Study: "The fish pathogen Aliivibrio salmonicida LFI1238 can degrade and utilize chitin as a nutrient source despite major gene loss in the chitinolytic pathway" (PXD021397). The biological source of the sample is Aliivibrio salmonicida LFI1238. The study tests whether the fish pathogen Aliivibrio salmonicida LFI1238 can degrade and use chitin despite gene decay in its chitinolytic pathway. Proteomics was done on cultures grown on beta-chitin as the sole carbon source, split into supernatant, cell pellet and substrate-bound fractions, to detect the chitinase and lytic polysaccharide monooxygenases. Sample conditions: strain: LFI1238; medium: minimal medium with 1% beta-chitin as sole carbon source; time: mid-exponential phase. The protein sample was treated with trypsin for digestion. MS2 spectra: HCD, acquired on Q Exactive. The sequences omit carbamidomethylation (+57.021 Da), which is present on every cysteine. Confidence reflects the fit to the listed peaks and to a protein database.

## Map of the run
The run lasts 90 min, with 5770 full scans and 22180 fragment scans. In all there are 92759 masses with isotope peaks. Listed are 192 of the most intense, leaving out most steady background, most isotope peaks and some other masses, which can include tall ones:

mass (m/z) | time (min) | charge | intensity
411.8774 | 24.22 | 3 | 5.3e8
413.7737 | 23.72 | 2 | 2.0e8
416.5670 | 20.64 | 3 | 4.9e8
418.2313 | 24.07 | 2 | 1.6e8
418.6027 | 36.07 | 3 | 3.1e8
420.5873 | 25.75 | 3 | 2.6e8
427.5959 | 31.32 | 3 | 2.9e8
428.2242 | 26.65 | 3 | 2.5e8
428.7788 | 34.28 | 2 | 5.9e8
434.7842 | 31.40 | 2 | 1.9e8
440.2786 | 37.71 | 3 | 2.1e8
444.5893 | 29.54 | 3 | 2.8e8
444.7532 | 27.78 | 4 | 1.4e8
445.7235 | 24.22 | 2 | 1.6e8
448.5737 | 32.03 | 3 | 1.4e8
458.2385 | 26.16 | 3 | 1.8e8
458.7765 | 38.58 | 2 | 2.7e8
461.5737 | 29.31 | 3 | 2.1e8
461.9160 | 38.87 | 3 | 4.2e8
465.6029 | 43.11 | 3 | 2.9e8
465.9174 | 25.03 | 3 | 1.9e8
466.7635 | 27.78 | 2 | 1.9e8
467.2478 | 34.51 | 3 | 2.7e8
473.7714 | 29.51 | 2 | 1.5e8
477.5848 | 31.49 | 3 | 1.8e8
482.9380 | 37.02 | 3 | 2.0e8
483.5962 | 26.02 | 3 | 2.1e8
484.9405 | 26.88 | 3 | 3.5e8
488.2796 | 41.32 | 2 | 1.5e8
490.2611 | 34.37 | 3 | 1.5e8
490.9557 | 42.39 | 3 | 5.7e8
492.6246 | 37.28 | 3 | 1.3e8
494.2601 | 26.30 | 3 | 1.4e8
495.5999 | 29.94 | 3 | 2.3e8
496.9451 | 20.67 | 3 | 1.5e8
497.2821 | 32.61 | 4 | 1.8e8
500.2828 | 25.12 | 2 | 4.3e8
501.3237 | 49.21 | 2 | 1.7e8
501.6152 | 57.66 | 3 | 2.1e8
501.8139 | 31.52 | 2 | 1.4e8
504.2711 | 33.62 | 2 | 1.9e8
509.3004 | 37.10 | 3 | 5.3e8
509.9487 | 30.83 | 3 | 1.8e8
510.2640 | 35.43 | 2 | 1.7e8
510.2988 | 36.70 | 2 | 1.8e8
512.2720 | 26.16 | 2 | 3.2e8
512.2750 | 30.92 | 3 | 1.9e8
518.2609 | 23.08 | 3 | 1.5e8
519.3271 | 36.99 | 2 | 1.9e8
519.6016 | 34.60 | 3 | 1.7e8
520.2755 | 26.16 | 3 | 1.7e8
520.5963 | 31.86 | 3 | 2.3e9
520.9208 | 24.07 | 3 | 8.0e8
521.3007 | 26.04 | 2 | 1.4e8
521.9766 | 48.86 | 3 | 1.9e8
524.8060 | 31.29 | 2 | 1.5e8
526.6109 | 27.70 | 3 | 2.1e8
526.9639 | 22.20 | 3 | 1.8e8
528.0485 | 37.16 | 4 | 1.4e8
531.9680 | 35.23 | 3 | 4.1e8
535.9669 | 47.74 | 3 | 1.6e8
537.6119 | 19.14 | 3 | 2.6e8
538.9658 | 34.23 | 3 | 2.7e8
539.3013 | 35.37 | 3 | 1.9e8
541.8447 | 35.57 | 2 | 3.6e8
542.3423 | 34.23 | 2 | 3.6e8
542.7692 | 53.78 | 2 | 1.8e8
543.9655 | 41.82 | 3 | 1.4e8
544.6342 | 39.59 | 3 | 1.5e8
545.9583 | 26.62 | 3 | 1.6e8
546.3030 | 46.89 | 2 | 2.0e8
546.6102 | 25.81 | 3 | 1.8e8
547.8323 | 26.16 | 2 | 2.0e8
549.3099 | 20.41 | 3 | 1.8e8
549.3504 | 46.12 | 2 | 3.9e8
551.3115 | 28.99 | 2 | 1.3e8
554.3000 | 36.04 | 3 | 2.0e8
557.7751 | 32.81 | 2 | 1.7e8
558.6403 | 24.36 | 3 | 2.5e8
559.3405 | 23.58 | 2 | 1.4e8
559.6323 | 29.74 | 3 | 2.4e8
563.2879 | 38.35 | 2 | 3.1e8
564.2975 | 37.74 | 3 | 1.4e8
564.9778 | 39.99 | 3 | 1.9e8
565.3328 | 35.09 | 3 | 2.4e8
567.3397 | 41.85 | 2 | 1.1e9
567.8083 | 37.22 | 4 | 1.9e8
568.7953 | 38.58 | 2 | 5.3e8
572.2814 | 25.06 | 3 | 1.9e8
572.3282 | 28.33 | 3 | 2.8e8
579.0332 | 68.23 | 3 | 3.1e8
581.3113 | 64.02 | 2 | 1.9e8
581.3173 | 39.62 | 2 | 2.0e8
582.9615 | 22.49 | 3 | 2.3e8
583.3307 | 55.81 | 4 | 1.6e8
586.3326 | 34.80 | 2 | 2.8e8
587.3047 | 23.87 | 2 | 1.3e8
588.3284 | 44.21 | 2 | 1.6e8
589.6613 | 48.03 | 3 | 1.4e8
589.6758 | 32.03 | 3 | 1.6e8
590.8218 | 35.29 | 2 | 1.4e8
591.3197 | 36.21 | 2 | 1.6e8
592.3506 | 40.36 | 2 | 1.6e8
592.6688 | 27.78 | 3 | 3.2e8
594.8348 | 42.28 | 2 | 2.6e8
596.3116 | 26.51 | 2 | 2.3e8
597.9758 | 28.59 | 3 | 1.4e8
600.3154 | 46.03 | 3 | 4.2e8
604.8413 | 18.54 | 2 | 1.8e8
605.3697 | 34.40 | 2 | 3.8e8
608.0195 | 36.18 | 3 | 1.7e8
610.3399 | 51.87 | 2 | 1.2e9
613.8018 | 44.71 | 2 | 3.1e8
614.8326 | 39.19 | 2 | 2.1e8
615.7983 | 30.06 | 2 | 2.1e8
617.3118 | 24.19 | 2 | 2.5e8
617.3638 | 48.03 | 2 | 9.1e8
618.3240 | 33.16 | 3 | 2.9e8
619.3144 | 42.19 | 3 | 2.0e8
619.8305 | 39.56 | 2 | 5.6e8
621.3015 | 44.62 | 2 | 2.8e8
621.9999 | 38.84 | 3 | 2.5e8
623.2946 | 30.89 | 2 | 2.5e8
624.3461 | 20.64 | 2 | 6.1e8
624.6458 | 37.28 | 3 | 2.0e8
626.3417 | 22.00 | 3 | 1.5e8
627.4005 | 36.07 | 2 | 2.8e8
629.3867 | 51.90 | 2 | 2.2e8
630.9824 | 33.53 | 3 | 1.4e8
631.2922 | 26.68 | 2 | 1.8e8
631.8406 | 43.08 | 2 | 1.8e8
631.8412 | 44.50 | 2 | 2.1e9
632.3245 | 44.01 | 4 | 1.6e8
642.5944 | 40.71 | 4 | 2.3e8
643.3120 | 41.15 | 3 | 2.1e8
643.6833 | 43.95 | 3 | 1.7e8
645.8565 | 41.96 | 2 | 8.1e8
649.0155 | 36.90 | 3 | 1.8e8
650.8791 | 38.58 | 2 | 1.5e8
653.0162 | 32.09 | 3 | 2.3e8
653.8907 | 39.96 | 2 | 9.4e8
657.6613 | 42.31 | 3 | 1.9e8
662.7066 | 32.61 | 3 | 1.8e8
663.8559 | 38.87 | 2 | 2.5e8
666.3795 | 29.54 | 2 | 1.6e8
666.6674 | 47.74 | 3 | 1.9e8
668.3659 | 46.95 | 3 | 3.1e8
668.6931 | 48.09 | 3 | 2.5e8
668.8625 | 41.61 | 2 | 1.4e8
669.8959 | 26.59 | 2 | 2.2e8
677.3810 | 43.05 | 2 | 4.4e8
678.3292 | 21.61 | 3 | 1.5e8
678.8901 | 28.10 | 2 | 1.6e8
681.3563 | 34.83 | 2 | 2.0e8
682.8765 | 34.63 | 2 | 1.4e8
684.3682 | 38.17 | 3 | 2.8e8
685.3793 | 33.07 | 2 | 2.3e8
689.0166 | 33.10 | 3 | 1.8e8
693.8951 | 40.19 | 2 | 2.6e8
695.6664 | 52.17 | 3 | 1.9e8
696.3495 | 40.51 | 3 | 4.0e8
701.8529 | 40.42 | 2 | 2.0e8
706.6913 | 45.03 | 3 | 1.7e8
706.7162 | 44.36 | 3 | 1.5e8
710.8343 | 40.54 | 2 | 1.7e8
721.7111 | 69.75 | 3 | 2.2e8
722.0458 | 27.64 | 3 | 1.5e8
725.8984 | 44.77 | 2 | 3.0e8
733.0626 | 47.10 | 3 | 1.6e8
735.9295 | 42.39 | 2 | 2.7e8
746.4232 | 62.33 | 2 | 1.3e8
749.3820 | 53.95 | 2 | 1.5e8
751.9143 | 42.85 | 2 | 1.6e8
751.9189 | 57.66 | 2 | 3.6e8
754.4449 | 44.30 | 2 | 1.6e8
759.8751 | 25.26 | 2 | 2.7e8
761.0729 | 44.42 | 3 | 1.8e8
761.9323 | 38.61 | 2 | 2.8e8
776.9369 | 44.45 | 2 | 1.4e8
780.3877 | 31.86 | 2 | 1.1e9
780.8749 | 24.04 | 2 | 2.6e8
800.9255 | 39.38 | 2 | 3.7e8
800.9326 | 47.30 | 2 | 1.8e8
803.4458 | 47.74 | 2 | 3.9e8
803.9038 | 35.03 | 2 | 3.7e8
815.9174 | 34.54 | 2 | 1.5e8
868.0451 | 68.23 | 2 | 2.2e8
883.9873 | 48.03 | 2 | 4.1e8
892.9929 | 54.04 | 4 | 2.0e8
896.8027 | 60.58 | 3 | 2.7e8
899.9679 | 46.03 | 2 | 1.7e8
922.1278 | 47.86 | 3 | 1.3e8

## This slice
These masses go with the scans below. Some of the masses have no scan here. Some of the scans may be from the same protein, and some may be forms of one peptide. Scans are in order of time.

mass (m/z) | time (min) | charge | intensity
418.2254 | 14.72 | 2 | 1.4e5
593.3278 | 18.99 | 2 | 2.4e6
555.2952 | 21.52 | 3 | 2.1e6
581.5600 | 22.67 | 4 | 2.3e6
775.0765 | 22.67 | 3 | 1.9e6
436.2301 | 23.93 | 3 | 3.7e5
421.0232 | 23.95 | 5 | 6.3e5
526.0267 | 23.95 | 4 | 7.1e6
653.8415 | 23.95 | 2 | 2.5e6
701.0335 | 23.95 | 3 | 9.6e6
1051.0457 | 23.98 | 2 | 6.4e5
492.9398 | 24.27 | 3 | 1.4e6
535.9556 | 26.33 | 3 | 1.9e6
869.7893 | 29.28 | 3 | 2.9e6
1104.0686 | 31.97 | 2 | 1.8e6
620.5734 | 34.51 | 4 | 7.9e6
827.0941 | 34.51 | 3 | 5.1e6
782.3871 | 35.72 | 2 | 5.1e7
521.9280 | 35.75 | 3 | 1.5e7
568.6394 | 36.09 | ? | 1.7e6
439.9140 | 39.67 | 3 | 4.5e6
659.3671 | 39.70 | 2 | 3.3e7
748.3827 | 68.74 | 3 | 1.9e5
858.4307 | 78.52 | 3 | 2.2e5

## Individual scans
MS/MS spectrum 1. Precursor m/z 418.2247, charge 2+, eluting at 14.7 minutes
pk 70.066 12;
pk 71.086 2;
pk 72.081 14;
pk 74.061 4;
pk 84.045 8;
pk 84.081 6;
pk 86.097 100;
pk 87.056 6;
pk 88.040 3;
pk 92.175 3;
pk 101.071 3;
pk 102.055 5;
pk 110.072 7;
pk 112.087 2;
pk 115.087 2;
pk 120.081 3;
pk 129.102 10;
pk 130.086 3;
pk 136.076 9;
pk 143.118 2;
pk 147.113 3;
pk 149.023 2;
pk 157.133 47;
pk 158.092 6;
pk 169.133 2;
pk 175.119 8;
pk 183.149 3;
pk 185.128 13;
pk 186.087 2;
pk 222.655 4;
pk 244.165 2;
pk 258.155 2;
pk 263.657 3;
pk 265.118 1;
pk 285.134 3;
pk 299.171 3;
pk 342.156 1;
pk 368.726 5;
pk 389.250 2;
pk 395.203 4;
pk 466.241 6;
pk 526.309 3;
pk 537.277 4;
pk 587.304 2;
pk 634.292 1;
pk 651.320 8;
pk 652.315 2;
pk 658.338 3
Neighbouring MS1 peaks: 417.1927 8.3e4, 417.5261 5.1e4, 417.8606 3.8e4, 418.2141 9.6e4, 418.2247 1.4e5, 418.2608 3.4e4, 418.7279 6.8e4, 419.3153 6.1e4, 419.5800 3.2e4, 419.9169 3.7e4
Labelled peaks:
- 86.097: immonium L/I
- 157.133: a2
- 185.128: b2
- 136.076: immonium Y
- 175.119: y1
- 651.320: y6
- 466.241: y4
- 87.056: immonium N
- 158.092: y1-17
- 537.277: y5
- 395.203: y3
- 299.171: b3
- 112.087: immonium R-17
- 186.087: int NA
- 634.292: y6-17
Top hit: ALNAAGYR
Posterior probability: 99%
Runners-up: -

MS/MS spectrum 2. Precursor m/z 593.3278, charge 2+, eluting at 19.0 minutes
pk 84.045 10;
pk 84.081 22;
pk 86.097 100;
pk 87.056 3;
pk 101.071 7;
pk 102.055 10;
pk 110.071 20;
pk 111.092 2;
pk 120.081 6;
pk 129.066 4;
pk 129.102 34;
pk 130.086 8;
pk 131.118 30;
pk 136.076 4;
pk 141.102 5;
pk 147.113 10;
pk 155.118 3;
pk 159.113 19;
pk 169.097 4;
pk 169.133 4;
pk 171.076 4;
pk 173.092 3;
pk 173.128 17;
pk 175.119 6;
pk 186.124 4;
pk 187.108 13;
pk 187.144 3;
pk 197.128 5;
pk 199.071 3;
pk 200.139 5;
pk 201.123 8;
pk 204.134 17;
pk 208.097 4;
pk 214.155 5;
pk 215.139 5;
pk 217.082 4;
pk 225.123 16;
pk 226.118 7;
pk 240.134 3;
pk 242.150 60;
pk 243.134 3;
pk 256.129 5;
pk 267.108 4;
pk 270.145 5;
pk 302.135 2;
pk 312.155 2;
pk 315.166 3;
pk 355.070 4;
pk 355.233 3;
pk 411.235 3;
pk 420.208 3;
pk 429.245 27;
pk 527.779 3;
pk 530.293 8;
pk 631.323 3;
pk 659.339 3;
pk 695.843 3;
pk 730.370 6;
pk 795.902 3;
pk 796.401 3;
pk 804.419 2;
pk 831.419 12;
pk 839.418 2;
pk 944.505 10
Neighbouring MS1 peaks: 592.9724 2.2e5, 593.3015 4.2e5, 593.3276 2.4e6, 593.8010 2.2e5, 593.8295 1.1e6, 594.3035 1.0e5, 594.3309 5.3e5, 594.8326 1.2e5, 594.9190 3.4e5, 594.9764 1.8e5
Labelled peaks:
- 86.097: immonium L/I
- 242.150: b2
- 129.102: y1-18
- 429.245: y4
- 84.081: immonium K-17
- 204.134: y2
- 225.123: b2-17
- 187.108: y2-17
- 831.419: y8
- 147.113: y1
- 944.505: y9
- 102.055: immonium E
- 84.045: immonium E-18
- 130.086: y1-17
- 530.293: y5
- 101.071: immonium Q
- 226.118: int PQ
- 730.370: y7
- 215.139: int IT
- 214.155: a2
- 197.128: int IT-18
- 186.124: y2-18
- 315.166: y3-17
- 411.235: y4-18
- 659.339: y6
- 173.092: int TA
- 355.233: b3
- 187.144: int IT-28
- 527.779: y10-18^2+
- 302.135: int TAE
Top hit: LQITAETPQGK
Posterior probability: 99%
Runners-up: -

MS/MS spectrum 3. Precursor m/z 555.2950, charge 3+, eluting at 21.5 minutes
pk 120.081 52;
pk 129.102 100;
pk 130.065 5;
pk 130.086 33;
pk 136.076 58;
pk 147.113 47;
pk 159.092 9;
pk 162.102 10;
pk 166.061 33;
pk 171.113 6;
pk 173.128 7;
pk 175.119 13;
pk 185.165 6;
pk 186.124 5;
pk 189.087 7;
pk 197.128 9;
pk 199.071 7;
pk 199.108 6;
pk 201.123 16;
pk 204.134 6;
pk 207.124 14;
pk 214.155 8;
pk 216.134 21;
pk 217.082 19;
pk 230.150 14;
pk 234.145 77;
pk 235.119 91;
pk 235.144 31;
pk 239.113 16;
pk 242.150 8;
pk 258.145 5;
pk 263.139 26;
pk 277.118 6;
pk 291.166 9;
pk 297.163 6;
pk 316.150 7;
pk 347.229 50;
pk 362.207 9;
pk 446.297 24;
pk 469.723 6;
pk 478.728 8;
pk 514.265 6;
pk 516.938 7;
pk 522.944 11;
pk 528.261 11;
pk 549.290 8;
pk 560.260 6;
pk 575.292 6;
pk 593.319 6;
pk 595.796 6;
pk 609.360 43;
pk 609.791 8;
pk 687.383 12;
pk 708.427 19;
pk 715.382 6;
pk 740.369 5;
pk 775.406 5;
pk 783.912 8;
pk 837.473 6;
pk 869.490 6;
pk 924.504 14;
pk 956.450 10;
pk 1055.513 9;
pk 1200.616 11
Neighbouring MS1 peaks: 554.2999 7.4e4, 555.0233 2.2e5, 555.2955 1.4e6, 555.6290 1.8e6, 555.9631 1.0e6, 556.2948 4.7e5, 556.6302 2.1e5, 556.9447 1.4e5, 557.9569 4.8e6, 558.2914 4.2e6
Labelled peaks: no assignments
Top hit: not identified

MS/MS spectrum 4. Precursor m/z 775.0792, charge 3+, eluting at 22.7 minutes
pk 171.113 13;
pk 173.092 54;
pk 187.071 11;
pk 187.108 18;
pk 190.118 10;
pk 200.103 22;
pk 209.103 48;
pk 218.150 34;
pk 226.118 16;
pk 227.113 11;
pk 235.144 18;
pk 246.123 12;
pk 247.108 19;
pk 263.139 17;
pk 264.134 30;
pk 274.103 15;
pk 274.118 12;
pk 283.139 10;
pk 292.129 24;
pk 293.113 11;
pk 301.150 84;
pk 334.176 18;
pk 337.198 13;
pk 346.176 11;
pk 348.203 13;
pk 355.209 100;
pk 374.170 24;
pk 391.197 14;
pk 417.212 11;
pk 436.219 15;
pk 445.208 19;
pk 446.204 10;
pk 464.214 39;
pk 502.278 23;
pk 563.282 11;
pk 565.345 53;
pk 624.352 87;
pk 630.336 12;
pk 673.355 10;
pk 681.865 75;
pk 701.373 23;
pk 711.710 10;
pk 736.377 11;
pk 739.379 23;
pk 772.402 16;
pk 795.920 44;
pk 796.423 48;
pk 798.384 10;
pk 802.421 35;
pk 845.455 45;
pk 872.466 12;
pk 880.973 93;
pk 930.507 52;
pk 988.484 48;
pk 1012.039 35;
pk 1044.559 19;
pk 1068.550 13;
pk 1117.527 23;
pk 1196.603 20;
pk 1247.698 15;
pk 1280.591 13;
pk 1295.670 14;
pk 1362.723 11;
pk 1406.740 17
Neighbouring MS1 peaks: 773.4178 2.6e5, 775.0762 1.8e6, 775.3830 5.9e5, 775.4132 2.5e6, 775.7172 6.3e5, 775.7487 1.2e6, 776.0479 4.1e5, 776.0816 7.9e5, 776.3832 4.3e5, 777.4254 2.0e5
Labelled peaks:
- 355.209: y3
- 880.973: y16^2+
- 624.352: y11^2+
- 301.150: b3
- 681.865: y12^2+
- 173.092: b2
- 565.345: y5
- 930.507: y17^2+
- 796.423: y14^2+ iso1
- 209.103: int HA
- 845.455: y15^2+
- 795.920: y14^2+
- 464.214: b4
- 1012.039: y18^2+
- 218.150: y2
- 264.134: int QY-28
- 292.129: int QY
- 739.379: y13^2+
- 200.103: int AQ
- 334.176: int YVA
- 235.144: int YV-28
- 263.139: int YV
- 226.118: int QP
- 436.219: a4
- 1247.698: y11
- 391.197: int QYV
- 348.203: int PIH
- 171.113: int VA
- 337.198: y3-18
- 872.466: y16-17^2+
- 563.282: b5
- 1362.723: y12
- 673.355: y12-17^2+
- 446.204: b4-18
- 283.139: b3-18
Top hit: TAQYVAVIDN[Deamidated]GRQNVQPIHAK
Posterior probability: 99%
Runners-up: -

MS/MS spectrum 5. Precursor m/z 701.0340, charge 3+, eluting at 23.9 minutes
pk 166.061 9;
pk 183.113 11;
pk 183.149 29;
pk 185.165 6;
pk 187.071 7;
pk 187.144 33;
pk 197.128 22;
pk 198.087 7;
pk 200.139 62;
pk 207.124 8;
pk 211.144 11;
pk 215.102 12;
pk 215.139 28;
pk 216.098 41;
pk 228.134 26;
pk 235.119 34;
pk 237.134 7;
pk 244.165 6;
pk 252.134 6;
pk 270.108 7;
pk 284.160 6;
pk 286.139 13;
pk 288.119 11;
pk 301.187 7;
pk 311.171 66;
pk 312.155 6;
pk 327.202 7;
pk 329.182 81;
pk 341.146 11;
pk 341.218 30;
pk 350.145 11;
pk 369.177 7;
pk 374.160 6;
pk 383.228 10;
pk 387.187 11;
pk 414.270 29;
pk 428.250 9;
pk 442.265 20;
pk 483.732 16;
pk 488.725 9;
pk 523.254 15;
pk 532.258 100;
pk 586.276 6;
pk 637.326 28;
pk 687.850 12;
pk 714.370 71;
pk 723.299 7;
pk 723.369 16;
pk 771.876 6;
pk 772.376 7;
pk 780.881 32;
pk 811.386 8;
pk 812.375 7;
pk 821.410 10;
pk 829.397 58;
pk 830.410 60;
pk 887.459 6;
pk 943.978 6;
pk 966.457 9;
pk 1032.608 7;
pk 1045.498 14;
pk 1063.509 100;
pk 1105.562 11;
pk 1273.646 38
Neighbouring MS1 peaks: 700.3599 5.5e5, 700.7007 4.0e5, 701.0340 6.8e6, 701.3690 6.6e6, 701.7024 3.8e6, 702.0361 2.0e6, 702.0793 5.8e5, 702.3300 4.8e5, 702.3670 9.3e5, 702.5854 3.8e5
Labelled peaks:
- 532.258: y9^2+
- 1063.509: y9
- 329.182: b3
- 714.370: y6
- 311.171: b3-18
- 200.139: int NI-28
- 830.410: y15^2+
- 829.397: y7
- 216.098: int TN
- 1273.646: y11
- 235.119: int PH
- 187.144: a2
- 780.881: y14^2+
- 341.218: y3
- 414.270: a4
- 183.149: int PI-28
- 215.139: b2
- 637.326: y11^2+
- 228.134: int NI
- 197.128: b2-18
- 442.265: b4
- 483.732: y8^2+
- 723.369: y13^2+
- 286.139: int VDA
- 687.850: y12^2+
- 215.102: int VD
- 387.187: int VDAT
- 211.144: int PI
- 350.145: int PHN[Deamidated]
- 288.119: int DAT
- 383.228: int ATPI
- 821.410: y15-18^2+
- 966.457: y8
- 428.250: int TNIV
- 207.124: int PH-28
- 327.202: int NIV
- 723.299: int PHN[Deamidated]GCR
- 198.087: int TN-18
- 812.375: y7-17
- 301.187: a3
- 270.108: int DAT-18
- 772.376: y14-17^2+
- 187.071: int DA
- 244.165: y2
- 312.155: b3-17
- 943.978: y17^2+
- 374.160: int GCR
- 771.876: y14-18^2+
Top hit: ITNIVDATPIPHN[Deamidated]GCRPPK
Posterior probability: 99%
Runners-up: -

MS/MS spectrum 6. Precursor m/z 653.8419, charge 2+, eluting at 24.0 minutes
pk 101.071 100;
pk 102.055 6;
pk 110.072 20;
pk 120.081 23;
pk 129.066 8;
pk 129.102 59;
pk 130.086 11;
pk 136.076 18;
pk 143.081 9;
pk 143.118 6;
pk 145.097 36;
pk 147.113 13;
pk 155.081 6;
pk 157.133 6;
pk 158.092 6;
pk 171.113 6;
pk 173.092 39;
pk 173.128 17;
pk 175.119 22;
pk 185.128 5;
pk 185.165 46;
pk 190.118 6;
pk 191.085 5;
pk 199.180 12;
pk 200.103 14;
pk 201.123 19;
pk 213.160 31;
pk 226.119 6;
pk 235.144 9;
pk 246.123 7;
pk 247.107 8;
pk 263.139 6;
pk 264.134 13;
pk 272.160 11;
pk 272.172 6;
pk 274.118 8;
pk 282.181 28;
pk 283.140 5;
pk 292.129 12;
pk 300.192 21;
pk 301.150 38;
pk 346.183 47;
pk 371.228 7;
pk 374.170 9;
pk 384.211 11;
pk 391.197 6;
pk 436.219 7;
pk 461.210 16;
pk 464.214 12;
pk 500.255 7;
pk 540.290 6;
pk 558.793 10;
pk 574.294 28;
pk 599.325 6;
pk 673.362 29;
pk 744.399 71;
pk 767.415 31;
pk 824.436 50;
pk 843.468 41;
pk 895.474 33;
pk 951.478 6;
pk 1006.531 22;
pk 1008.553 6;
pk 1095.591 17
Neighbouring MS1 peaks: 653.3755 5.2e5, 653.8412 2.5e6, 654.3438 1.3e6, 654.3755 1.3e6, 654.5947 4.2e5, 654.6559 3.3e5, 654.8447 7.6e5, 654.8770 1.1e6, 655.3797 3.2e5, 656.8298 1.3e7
Compared with scan 4, this peptide measures about 1016.55 Da lighter. Shared peaks include scan 4's b2, b3 and b4. Moved by the same mass: that scan's y12 to 346.183 (y3 here).
Labelled peaks:
- 101.071: immonium Q
- 744.399: y7
- 346.183: y3
- 843.468: y8
- 173.092: b2
- 301.150: b3
- 145.097: a2
- 673.362: y6
- 574.294: y5
- 175.119: y1
- 1006.531: y9
- 136.076: immonium Y
- 461.210: y4
- 464.214: b4
- 558.793: y10-18^2+
- 436.219: a4
- 158.092: y1-17
- 155.081: b2-18
- 391.197: int QYV
- 283.140: b3-18
Top hit: TAQYVAVIDNGR
Posterior probability: 99%
Runners-up: -
Likely co-fragmented peptide: IVSLAGPAVNNPR, 2+, precursor 654.37. Ions: b2 213.160, y2 272.172, b3 300.192, y4 500.255, y5 599.325, y7 767.415, y8 824.436, y9 895.474, y10 1008.553, y11 1095.591

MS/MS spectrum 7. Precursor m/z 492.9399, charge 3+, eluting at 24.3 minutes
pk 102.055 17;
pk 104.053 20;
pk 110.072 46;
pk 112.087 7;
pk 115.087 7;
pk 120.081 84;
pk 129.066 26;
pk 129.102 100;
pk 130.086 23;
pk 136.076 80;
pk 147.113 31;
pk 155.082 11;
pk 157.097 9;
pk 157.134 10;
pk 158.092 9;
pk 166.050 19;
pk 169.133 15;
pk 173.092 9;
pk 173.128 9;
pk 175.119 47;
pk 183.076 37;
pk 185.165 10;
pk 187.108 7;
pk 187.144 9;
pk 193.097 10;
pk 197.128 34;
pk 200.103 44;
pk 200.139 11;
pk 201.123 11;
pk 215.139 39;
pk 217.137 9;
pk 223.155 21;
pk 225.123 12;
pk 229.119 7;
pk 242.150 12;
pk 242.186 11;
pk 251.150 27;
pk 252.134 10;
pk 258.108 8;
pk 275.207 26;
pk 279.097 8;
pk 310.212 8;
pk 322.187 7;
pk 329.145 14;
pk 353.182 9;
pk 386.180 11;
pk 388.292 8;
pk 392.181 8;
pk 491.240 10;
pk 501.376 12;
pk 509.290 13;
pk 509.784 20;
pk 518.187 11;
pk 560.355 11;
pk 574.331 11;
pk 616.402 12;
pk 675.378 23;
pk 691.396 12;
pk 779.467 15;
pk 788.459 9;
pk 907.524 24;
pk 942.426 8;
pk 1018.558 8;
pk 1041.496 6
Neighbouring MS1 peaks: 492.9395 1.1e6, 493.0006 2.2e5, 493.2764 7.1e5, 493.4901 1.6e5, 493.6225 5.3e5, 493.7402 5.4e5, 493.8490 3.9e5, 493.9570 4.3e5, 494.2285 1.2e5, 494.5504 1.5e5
Labelled peaks:
- 129.102: y1-18
- 136.076: immonium Y
- 200.103: b2
- 183.076: b2-17
- 147.113: y1
- 275.207: y2
- 907.524: y8
- 130.086: y1-17
- 509.784: y9-17^2+
- 102.055: immonium E
- 779.467: y6
- 329.145: b3
- 509.290: y9-18^2+
- 616.402: y5
- 501.376: y4
- 392.181: int YDL
- 1018.558: y9-17
- 388.292: y3
Top hit: AQEIQGAYDLIKK
Posterior probability: 99%
Runners-up: -

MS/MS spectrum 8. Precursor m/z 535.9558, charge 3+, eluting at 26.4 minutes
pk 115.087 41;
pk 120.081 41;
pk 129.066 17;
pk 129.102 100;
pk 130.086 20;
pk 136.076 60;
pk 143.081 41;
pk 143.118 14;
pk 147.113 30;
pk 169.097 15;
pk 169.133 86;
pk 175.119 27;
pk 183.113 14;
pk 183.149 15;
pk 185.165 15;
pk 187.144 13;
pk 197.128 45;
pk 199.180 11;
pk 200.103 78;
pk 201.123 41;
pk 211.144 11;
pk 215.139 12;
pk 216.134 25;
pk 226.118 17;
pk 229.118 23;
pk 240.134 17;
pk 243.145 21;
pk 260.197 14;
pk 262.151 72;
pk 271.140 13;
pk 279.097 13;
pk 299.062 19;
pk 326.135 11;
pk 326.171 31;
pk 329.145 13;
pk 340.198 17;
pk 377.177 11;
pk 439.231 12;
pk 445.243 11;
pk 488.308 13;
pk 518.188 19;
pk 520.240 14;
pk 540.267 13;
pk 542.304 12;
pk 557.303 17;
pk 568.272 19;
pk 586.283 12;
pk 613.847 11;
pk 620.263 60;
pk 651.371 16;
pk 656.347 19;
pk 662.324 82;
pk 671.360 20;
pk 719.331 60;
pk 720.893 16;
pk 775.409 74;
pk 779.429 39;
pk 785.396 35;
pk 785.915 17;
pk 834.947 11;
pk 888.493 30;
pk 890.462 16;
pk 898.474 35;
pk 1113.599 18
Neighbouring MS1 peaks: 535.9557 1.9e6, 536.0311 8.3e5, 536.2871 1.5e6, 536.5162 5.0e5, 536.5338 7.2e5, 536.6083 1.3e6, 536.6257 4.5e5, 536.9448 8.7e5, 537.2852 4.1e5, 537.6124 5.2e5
Labelled peaks:
- 129.102: y1-18
- 136.076: immonium Y
- 779.429: y7
- 147.113: y1
- 130.086: y1-17
- 568.272: b5-18
- 240.134: b2-18
- 890.462: y8-17
- 651.371: y5
- 260.197: y2
- 187.144: y3^2+
- 488.308: y4
- 439.231: b4-18
- 586.283: b5
- 445.243: y8-18^2+
Top hit: EKAQEIQGAYDLIK
Posterior probability: 99%
Runners-up: -

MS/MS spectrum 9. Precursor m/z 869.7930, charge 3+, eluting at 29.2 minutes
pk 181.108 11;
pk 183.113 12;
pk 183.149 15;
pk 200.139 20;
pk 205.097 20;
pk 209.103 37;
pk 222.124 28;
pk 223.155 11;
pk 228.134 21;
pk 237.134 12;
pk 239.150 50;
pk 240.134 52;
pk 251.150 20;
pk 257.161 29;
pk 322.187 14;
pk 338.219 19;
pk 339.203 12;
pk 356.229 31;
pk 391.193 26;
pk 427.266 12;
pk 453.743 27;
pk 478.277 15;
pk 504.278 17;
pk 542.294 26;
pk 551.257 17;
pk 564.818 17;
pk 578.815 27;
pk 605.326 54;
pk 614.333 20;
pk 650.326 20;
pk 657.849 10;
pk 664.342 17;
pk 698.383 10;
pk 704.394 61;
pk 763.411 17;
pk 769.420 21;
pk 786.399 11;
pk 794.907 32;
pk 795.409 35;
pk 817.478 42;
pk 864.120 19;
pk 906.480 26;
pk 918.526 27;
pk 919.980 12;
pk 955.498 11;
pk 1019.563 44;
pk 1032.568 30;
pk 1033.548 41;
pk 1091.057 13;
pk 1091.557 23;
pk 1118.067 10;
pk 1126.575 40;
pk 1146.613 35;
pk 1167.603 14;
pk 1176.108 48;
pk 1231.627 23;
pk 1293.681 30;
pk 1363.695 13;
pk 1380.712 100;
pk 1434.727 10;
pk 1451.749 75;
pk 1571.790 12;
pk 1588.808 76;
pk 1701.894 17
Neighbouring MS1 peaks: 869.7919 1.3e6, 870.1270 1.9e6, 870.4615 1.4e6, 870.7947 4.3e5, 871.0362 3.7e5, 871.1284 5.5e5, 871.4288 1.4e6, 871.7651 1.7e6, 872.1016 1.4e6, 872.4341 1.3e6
Labelled peaks:
- 1380.712: y12
- 1588.808: y14
- 1451.749: y13
- 704.394: y6
- 605.326: y5
- 240.134: b2-17
- 239.150: b2-18
- 1176.108: y22^2+
- 1019.563: b10
- 817.478: y7
- 1033.548: y19^2+
- 1126.575: y21^2+
- 209.103: int AH
- 1146.613: y10
- 795.409: y14^2+ iso1
- 794.907: y14^2+
- 356.229: b3
- 1032.568: y9
- 1293.681: y11
- 257.161: b2
- 453.743: b9^2+
- 578.815: b11^2+
- 918.526: y8
- 391.193: y3
- 906.480: b9
- 542.294: b5
- 1231.627: y23-17^2+
- 1091.557: y20^2+ iso1
- 228.134: int QV
- 769.420: b8
- 614.333: b12^2+
- 200.139: int QV-28
- 251.150: int HI
- 338.219: b3-18
- 864.120: prec-17^3+
- 1701.894: y15
- 504.278: y4
- 1167.603: y22-17^2+
- 322.187: int AHI
- 1091.057: y20^2+
- 1363.695: y12-17
- 1571.790: y14-17
- 919.980: y16^2+
- 427.266: b4
- 339.203: b3-17
- 955.498: y17^2+
- 181.108: int AH-28
- 786.399: y14-17^2+
- 223.155: int HI-28
- 1118.067: y21-17^2+
- 698.383: b7
- 657.849: b13^2+
- 1434.727: y13-17
Top hit: KQVADGVAHIHASFNNTIVTITDR
Posterior probability: 99%
Runners-up: -

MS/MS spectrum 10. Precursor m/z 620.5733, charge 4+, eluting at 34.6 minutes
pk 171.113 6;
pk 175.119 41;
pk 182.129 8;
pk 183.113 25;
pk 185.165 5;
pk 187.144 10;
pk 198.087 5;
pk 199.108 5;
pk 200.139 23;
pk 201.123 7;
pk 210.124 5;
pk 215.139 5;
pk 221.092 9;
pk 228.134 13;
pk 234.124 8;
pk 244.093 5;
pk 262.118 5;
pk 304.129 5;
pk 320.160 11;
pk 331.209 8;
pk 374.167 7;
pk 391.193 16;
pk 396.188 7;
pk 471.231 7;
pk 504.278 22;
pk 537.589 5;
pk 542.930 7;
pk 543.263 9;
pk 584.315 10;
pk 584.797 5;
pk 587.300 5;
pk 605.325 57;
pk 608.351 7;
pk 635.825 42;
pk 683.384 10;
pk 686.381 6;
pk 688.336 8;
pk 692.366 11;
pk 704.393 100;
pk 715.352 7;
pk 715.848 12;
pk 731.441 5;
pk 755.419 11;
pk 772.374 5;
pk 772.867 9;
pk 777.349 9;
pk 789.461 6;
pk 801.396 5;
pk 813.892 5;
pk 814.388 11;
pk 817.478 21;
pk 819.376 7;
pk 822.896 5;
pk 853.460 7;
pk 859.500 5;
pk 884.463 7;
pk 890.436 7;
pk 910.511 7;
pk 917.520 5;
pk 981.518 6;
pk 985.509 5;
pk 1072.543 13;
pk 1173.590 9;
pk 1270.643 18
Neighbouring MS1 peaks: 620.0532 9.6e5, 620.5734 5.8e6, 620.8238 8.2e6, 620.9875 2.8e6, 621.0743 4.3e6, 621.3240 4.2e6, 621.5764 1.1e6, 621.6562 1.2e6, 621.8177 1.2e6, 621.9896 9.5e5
Compared with scan 9, this peptide measures about 128.09 Da lighter. Shared peaks include scan 9's y3, y4, y5, y6 and y7. Shifted by that mass: that scan's b3 to 228.134 (b2 here).
Labelled peaks:
- 704.393: y6
- 605.325: y5
- 175.119: y1
- 183.113: int VT-18
- 200.139: a2
- 504.278: y4
- 817.478: y7
- 391.193: y3
- 228.134: b2
- 715.848: b14-17^2+
- 187.144: int TI-28
- 772.867: b15-17^2+
- 234.124: int FN-28
- 374.167: y3-17
- 201.123: int VT
- 396.188: b4-18
- 715.352: b14-18^2+
- 171.113: int VA
- 686.381: y6-18
- 210.124: b2-18
- 822.896: b16-18^2+
- 244.093: int ADG
- 584.797: b12-18^2+
- 262.118: int FN
- 772.374: b15-18^2+
- 215.139: int TI
Top hit: QVADGVAHIHASFNNTIVTITDR
Posterior probability: 90%
Runners-up: -
Likely co-fragmented peptide: GTYGVLPTSTEFASFKR, 3+, precursor 620.99. Ions: y5 608.351, y6 755.419, y7 884.463, y8 985.509, y9 1072.543, y10 1173.590, y11 1270.643

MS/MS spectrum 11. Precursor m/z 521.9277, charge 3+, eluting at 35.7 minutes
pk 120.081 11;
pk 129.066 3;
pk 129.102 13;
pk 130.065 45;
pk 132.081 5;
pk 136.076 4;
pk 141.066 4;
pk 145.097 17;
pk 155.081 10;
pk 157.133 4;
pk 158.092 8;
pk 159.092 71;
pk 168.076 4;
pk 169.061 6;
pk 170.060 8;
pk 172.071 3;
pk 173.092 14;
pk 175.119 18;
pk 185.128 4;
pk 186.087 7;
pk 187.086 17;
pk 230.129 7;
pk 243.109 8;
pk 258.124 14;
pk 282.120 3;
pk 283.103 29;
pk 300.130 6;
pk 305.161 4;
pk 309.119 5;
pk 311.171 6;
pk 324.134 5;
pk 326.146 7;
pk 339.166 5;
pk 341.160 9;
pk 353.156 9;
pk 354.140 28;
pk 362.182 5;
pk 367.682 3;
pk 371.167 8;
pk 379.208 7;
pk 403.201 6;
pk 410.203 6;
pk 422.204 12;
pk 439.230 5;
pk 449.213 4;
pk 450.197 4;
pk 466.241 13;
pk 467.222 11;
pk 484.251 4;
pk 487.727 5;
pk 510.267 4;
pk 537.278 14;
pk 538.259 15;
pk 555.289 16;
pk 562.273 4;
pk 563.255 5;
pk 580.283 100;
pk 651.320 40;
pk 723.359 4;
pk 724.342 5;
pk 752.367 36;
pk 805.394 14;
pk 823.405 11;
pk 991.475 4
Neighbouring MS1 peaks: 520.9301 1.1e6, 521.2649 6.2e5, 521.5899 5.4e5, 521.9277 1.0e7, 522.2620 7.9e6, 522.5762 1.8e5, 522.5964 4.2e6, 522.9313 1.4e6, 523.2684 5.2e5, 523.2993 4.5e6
Labelled peaks:
- 580.283: y6
- 159.092: immonium W
- 651.320: y7
- 752.367: y8
- 283.103: b3-17
- 354.140: b4-17
- 175.119: y1
- 145.097: int AT-28
- 555.289: b6
- 538.259: b6-17
- 173.092: int AT
- 805.394: y9-18
- 537.278: b6-18
- 258.124: int AW
- 466.241: y4
- 467.222: b5-17
- 120.081: immonium F
- 823.405: y9
- 155.081: int AT-18
- 353.156: b4-18
- 158.092: a2
- 243.109: int GNA
- 371.167: b4
- 379.208: y3
- 230.129: int AW-28
- 186.087: b2
- 403.201: y9-18^2+
- 300.130: b3
- 169.061: b2-17
- 724.342: b7-17
- 362.182: y3-17
- 563.255: y6-17
- 562.273: y6-18
- 305.161: y2-17
- 991.475: y10-18
- 168.076: b2-18
- 484.251: b5
- 449.213: y4-17
- 723.359: b7-18
- 185.128: int AL
- 157.133: int AL-28
- 129.066: int AG
- 172.071: int GN
- 367.682: y8-18^2+
- 282.120: b3-18
Top hit: QGNALAWATAGGSGFR
Posterior probability: 99%
Runners-up: -

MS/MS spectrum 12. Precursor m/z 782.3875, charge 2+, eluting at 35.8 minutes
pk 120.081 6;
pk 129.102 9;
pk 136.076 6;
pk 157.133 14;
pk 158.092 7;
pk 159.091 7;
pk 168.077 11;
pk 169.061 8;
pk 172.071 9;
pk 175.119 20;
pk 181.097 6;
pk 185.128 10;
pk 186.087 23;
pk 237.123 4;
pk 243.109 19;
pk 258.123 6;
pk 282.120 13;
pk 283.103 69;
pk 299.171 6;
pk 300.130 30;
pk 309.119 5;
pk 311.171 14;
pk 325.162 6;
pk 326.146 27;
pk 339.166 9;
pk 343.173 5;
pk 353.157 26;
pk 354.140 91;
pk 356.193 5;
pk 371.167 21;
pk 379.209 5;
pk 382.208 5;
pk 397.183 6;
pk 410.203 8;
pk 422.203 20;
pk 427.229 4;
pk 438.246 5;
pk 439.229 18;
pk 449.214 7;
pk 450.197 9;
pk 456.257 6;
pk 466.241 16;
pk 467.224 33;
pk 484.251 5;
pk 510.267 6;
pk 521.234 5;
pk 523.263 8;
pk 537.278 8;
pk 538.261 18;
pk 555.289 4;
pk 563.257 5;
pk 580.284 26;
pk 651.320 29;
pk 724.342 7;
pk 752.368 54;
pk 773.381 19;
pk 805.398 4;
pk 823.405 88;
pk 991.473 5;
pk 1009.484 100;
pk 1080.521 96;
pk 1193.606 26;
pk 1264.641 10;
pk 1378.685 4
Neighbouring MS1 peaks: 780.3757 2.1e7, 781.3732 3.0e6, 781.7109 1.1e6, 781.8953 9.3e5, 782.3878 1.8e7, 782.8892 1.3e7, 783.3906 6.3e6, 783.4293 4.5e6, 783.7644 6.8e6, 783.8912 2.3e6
Same neutral mass as scan 11, at another charge and at about the same time. Shared peaks include scan 11's b6, y1, y3, y4, y6, y7, y8 and y9.
Labelled peaks:
- 1009.484: y10
- 1080.521: y11
- 354.140: b4-17
- 823.405: y9
- 283.103: b3-17
- 752.368: y8
- 467.224: b5-17
- 300.130: b3
- 651.320: y7
- 353.157: b4-18
- 580.284: y6
- 1193.606: y12
- 186.087: b2
- 371.167: b4
- 175.119: y1
- 773.381: prec-18^2+
- 243.109: int GNA
- 538.261: b6-17
- 466.241: y4
- 157.133: int AL-28
- 282.120: b3-18
- 168.077: b2-18
- 185.128: int AL
- 1264.641: y13
- 172.071: int GN
- 169.061: b2-17
- 537.278: b6-18
- 523.263: y5
- 159.091: immonium W
- 158.092: a2
- 724.342: b7-17
- 449.214: y4-17
- 299.171: int NAL
- 258.123: int AW
- 456.257: a5
- 120.081: immonium F
- 356.193: int GNAL
- 563.257: y6-17
- 484.251: b5
- 379.209: y3
- 343.173: a4
- 991.473: y10-18
- 555.289: b6
- 1378.685: y14
- 805.398: y9-18
Top hit: QGNALAWATAGGSGFR
Posterior probability: 99%
Runners-up: -

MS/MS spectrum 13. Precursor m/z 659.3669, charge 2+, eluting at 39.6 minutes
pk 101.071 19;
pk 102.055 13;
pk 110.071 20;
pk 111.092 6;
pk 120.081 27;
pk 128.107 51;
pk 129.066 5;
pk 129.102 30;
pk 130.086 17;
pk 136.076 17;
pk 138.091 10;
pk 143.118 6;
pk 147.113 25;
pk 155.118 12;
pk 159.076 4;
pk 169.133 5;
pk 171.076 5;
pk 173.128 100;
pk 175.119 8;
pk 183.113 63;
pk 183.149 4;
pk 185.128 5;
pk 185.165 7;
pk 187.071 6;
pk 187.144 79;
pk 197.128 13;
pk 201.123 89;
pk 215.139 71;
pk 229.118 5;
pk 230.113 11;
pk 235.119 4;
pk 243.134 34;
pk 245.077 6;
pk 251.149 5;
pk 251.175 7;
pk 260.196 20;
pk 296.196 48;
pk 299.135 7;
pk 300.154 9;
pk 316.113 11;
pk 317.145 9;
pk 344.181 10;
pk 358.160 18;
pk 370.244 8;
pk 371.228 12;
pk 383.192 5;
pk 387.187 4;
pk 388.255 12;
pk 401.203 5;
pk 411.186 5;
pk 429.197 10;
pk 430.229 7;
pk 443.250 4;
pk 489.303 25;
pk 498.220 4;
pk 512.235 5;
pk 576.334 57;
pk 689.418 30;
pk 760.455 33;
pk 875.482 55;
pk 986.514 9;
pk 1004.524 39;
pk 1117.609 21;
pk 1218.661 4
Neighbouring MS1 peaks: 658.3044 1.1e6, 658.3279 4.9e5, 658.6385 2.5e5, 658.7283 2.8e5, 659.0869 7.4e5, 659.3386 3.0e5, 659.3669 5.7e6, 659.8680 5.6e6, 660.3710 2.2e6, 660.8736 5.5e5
Labelled peaks:
- 173.128: a2
- 201.123: b2
- 187.144: int TL-28
- 215.139: int TL
- 183.113: b2-18
- 576.334: y5
- 875.482: y8
- 296.196: b3-18
- 1004.524: y9
- 243.134: int LE
- 760.455: y7
- 129.102: y1-18
- 689.418: y6
- 489.303: y4
- 147.113: y1
- 1117.609: y10
- 260.196: y2
- 101.071: immonium Q
- 358.160: int LED
- 130.086: y1-17
- 197.128: int TL-18
- 102.055: immonium E
- 371.228: y3-17
- 388.255: y3
- 230.113: int TQ
- 316.113: int EDA
- 429.197: int LEDA
- 344.181: int TLE
- 317.145: int STQ
- 986.514: y9-18
- 300.154: int DAL
- 370.244: y3-18
- 299.135: int STQ-18
- 430.229: int LSTQ
- 187.071: int DA
- 245.077: int ED
- 185.128: int AL
- 1218.661: y11
- 387.187: int DALS
- 443.250: b4
- 159.076: int DA-28
Top hit: VTLEDALSTQLK
Posterior probability: 99%
Runners-up: -

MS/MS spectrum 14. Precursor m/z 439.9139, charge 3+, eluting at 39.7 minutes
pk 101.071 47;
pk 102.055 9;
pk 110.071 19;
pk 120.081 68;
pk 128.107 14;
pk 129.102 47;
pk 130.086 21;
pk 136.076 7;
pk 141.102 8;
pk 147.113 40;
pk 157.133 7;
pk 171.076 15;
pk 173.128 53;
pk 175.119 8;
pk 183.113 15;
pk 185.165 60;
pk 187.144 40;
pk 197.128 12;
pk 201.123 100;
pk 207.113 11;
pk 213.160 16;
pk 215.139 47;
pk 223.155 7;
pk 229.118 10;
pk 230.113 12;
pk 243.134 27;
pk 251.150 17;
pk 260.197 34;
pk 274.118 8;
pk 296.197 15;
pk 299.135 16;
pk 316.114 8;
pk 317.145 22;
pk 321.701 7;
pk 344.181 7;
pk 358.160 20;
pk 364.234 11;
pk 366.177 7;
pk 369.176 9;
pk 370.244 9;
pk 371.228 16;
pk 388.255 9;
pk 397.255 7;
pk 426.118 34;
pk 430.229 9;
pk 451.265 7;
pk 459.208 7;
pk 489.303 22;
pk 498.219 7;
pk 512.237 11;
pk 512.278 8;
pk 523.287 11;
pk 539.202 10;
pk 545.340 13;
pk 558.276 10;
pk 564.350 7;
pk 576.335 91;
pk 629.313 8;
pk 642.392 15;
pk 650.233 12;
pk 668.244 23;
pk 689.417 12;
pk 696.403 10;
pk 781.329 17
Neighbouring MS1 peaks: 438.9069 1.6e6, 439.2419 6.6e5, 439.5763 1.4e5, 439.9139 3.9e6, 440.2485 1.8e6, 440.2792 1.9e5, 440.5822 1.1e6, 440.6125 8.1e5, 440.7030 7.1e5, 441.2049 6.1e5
The same neutral mass as scan 13, in a different charge state and at about the same time. Recurring here: that scan's b2, y1, y2, y3, y4, y5 and y6.
Labelled peaks:
- 201.123: b2
- 576.335: y5
- 173.128: a2
- 129.102: y1-18
- 101.071: immonium Q
- 147.113: y1
- 260.197: y2
- 317.145: int STQ
- 489.303: y4
- 130.086: y1-17
- 358.160: int LED
- 299.135: int STQ-18
- 371.228: y3-17
- 296.197: b3-18
- 183.113: b2-18
- 689.417: y6
- 558.276: b5
- 102.055: immonium E
- 388.255: y3
- 370.244: y3-18
- 430.229: int LSTQ
- 316.114: int EDA
- 629.313: b6
- 344.181: int TLE
- 459.208: int TLED
Top hit: VTLEDALSTQLK
Posterior probability: 99%
Runners-up: -

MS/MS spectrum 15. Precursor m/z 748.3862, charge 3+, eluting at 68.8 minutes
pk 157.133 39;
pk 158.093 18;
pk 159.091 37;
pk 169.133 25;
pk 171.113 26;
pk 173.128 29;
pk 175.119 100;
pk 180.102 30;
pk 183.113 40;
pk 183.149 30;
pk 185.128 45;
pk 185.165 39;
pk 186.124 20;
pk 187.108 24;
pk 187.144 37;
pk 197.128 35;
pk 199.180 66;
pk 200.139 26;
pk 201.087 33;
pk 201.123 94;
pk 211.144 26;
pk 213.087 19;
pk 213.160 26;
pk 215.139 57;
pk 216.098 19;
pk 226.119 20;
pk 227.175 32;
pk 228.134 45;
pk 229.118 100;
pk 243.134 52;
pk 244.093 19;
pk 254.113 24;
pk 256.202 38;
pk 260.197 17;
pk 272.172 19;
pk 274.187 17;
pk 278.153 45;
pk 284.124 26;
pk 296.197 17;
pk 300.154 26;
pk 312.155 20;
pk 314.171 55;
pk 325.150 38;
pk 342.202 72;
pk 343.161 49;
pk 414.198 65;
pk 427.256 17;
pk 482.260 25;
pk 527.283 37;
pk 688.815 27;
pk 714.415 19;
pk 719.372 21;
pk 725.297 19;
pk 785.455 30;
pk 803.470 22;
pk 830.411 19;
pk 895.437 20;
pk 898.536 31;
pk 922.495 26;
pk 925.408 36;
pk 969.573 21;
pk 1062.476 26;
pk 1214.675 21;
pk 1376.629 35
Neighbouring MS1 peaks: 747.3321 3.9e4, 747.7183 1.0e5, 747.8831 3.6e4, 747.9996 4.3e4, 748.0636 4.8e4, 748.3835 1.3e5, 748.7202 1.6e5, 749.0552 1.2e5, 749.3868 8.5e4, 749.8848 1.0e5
Labelled peaks:
- 229.118: b2
- 201.123: a2
- 342.202: b3
- 314.171: int IEA
- 278.153: y2
- 925.408: y8
- 1376.629: y12
- 688.815: y12^2+
- 1062.476: y9
- 254.113: y4^2+
- 725.297: y6
- 830.411: y15^2+
- 427.256: int IIEA
Top hit: LDIIEALVSVQHSLMSNDMK
Posterior probability: 90%
Runners-up: -

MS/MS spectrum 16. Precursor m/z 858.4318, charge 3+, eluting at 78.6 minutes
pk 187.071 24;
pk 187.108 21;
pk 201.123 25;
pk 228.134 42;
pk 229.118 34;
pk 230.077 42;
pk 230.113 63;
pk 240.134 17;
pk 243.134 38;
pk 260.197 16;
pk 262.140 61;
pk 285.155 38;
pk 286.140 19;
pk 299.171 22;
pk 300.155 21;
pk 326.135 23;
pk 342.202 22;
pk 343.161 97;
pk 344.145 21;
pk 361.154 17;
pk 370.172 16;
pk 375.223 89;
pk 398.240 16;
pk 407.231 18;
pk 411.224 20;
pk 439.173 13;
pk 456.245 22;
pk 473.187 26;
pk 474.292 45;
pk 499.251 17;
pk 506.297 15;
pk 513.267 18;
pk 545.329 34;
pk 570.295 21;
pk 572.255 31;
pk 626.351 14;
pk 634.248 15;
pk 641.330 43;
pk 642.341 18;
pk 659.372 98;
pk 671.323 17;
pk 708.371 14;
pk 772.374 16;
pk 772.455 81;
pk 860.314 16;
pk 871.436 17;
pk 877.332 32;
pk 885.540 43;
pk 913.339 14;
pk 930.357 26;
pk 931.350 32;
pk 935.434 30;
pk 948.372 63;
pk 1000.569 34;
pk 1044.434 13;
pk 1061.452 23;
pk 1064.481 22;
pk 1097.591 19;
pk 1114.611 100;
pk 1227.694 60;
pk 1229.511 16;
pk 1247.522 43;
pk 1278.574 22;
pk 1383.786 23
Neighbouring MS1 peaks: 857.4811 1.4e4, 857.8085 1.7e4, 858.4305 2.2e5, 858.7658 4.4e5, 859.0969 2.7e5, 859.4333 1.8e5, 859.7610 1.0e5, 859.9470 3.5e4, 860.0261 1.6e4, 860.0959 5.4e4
Labelled peaks:
- 1114.611: y10
- 659.372: y6
- 343.161: int LND
- 375.223: y3
- 772.455: y7
- 230.113: b3
- 948.372: b10
- 262.140: y2
- 1227.694: y11
- 474.292: y4
- 885.540: y8
- 1247.522: b13
- 230.077: int DN
- 228.134: int LN
- 243.134: int IE
- 285.155: int NAV
- 545.329: y5
- 1000.569: y9
- 229.118: int DL
- 931.350: b10-17
- 877.332: b9
- 930.357: b10-18
- 201.123: int DL-28
- 187.071: int AD
- 1061.452: b11
- 1383.786: y13
- 299.171: int INA
- 342.202: int DLI
- 456.245: int LNDL
- 300.155: int IEG
- 286.140: int EGV
- 1097.591: y10-17
- 642.341: y6-17
- 361.154: b4
- 398.240: int INAV
- 860.314: b9-17
- 1229.511: b13-18
- 634.248: b7
- 1044.434: b11-17
Top hit: TGAMSADNEAIEGVLNDLINAVLDK
Posterior probability: 99%
Runners-up: -

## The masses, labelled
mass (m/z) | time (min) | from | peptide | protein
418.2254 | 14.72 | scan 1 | ALNAAGYR | rpsK
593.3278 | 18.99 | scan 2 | LQITAETPQGK | Lipoprotein (B6EIC0)
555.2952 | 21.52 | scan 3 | no label | -
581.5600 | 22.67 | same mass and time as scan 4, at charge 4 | TAQYVAVIDN[Deamidated]GRQNVQPIHAK | Lipoprotein (B6EIC0)
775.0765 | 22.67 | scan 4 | TAQYVAVIDN[Deamidated]GRQNVQPIHAK | Lipoprotein (B6EIC0)
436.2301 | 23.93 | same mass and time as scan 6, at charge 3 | TAQYVAVIDNGR | Lipoprotein (B6EIC0)
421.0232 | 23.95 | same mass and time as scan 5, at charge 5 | ITNIVDATPIPHN[Deamidated]GCRPPK | rpsK
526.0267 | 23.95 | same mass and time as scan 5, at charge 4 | ITNIVDATPIPHN[Deamidated]GCRPPK | rpsK
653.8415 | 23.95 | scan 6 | TAQYVAVIDNGR | Lipoprotein (B6EIC0)
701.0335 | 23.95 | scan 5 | ITNIVDATPIPHN[Deamidated]GCRPPK | rpsK
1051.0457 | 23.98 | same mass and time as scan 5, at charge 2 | ITNIVDATPIPHN[Deamidated]GCRPPK | rpsK
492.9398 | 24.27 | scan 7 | AQEIQGAYDLIKK | djlA
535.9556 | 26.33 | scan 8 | EKAQEIQGAYDLIK | djlA
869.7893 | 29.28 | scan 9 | KQVADGVAHIHASFNNTIVTITDR | rpsK
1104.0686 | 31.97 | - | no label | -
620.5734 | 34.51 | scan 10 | QVADGVAHIHASFNNTIVTITDR | rpsK
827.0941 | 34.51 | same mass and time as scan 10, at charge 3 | QVADGVAHIHASFNNTIVTITDR | rpsK
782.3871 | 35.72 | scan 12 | QGNALAWATAGGSGFR | rpsK
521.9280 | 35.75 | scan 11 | QGNALAWATAGGSGFR | rpsK
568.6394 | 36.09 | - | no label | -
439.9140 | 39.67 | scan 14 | VTLEDALSTQLK | Lipoprotein (B6EIC0)
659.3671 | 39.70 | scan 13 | VTLEDALSTQLK | Lipoprotein (B6EIC0)
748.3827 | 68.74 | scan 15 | LDIIEALVSVQHSLMSNDMK | Lipoprotein (B6EIC0)
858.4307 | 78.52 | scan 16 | TGAMSADNEAIEGVLNDLINAVLDK | Lipoprotein (B6EIC0)

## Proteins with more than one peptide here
- Scans 1, 5, 9, 10, 11 and 12: 5 peptides of Small ribosomal subunit protein uS11 (rpsK, B6EPU7). These scans cover residues 14-53 and 99-125 of its 129 residues.
- Scans 2, 4, 6, 13, 14, 15 and 16: 6 peptides of Lipoprotein (VSAL_I0946, B6EIC0). These scans cover residues 52-72, 77-88, 104-123, 128-138 and 150-174 of its 189 residues.
- Scans 7 and 8: 2 peptides of Co-chaperone protein DjlA (djlA, B6EL52). These scans cover residues 264-278 of its 283 residues.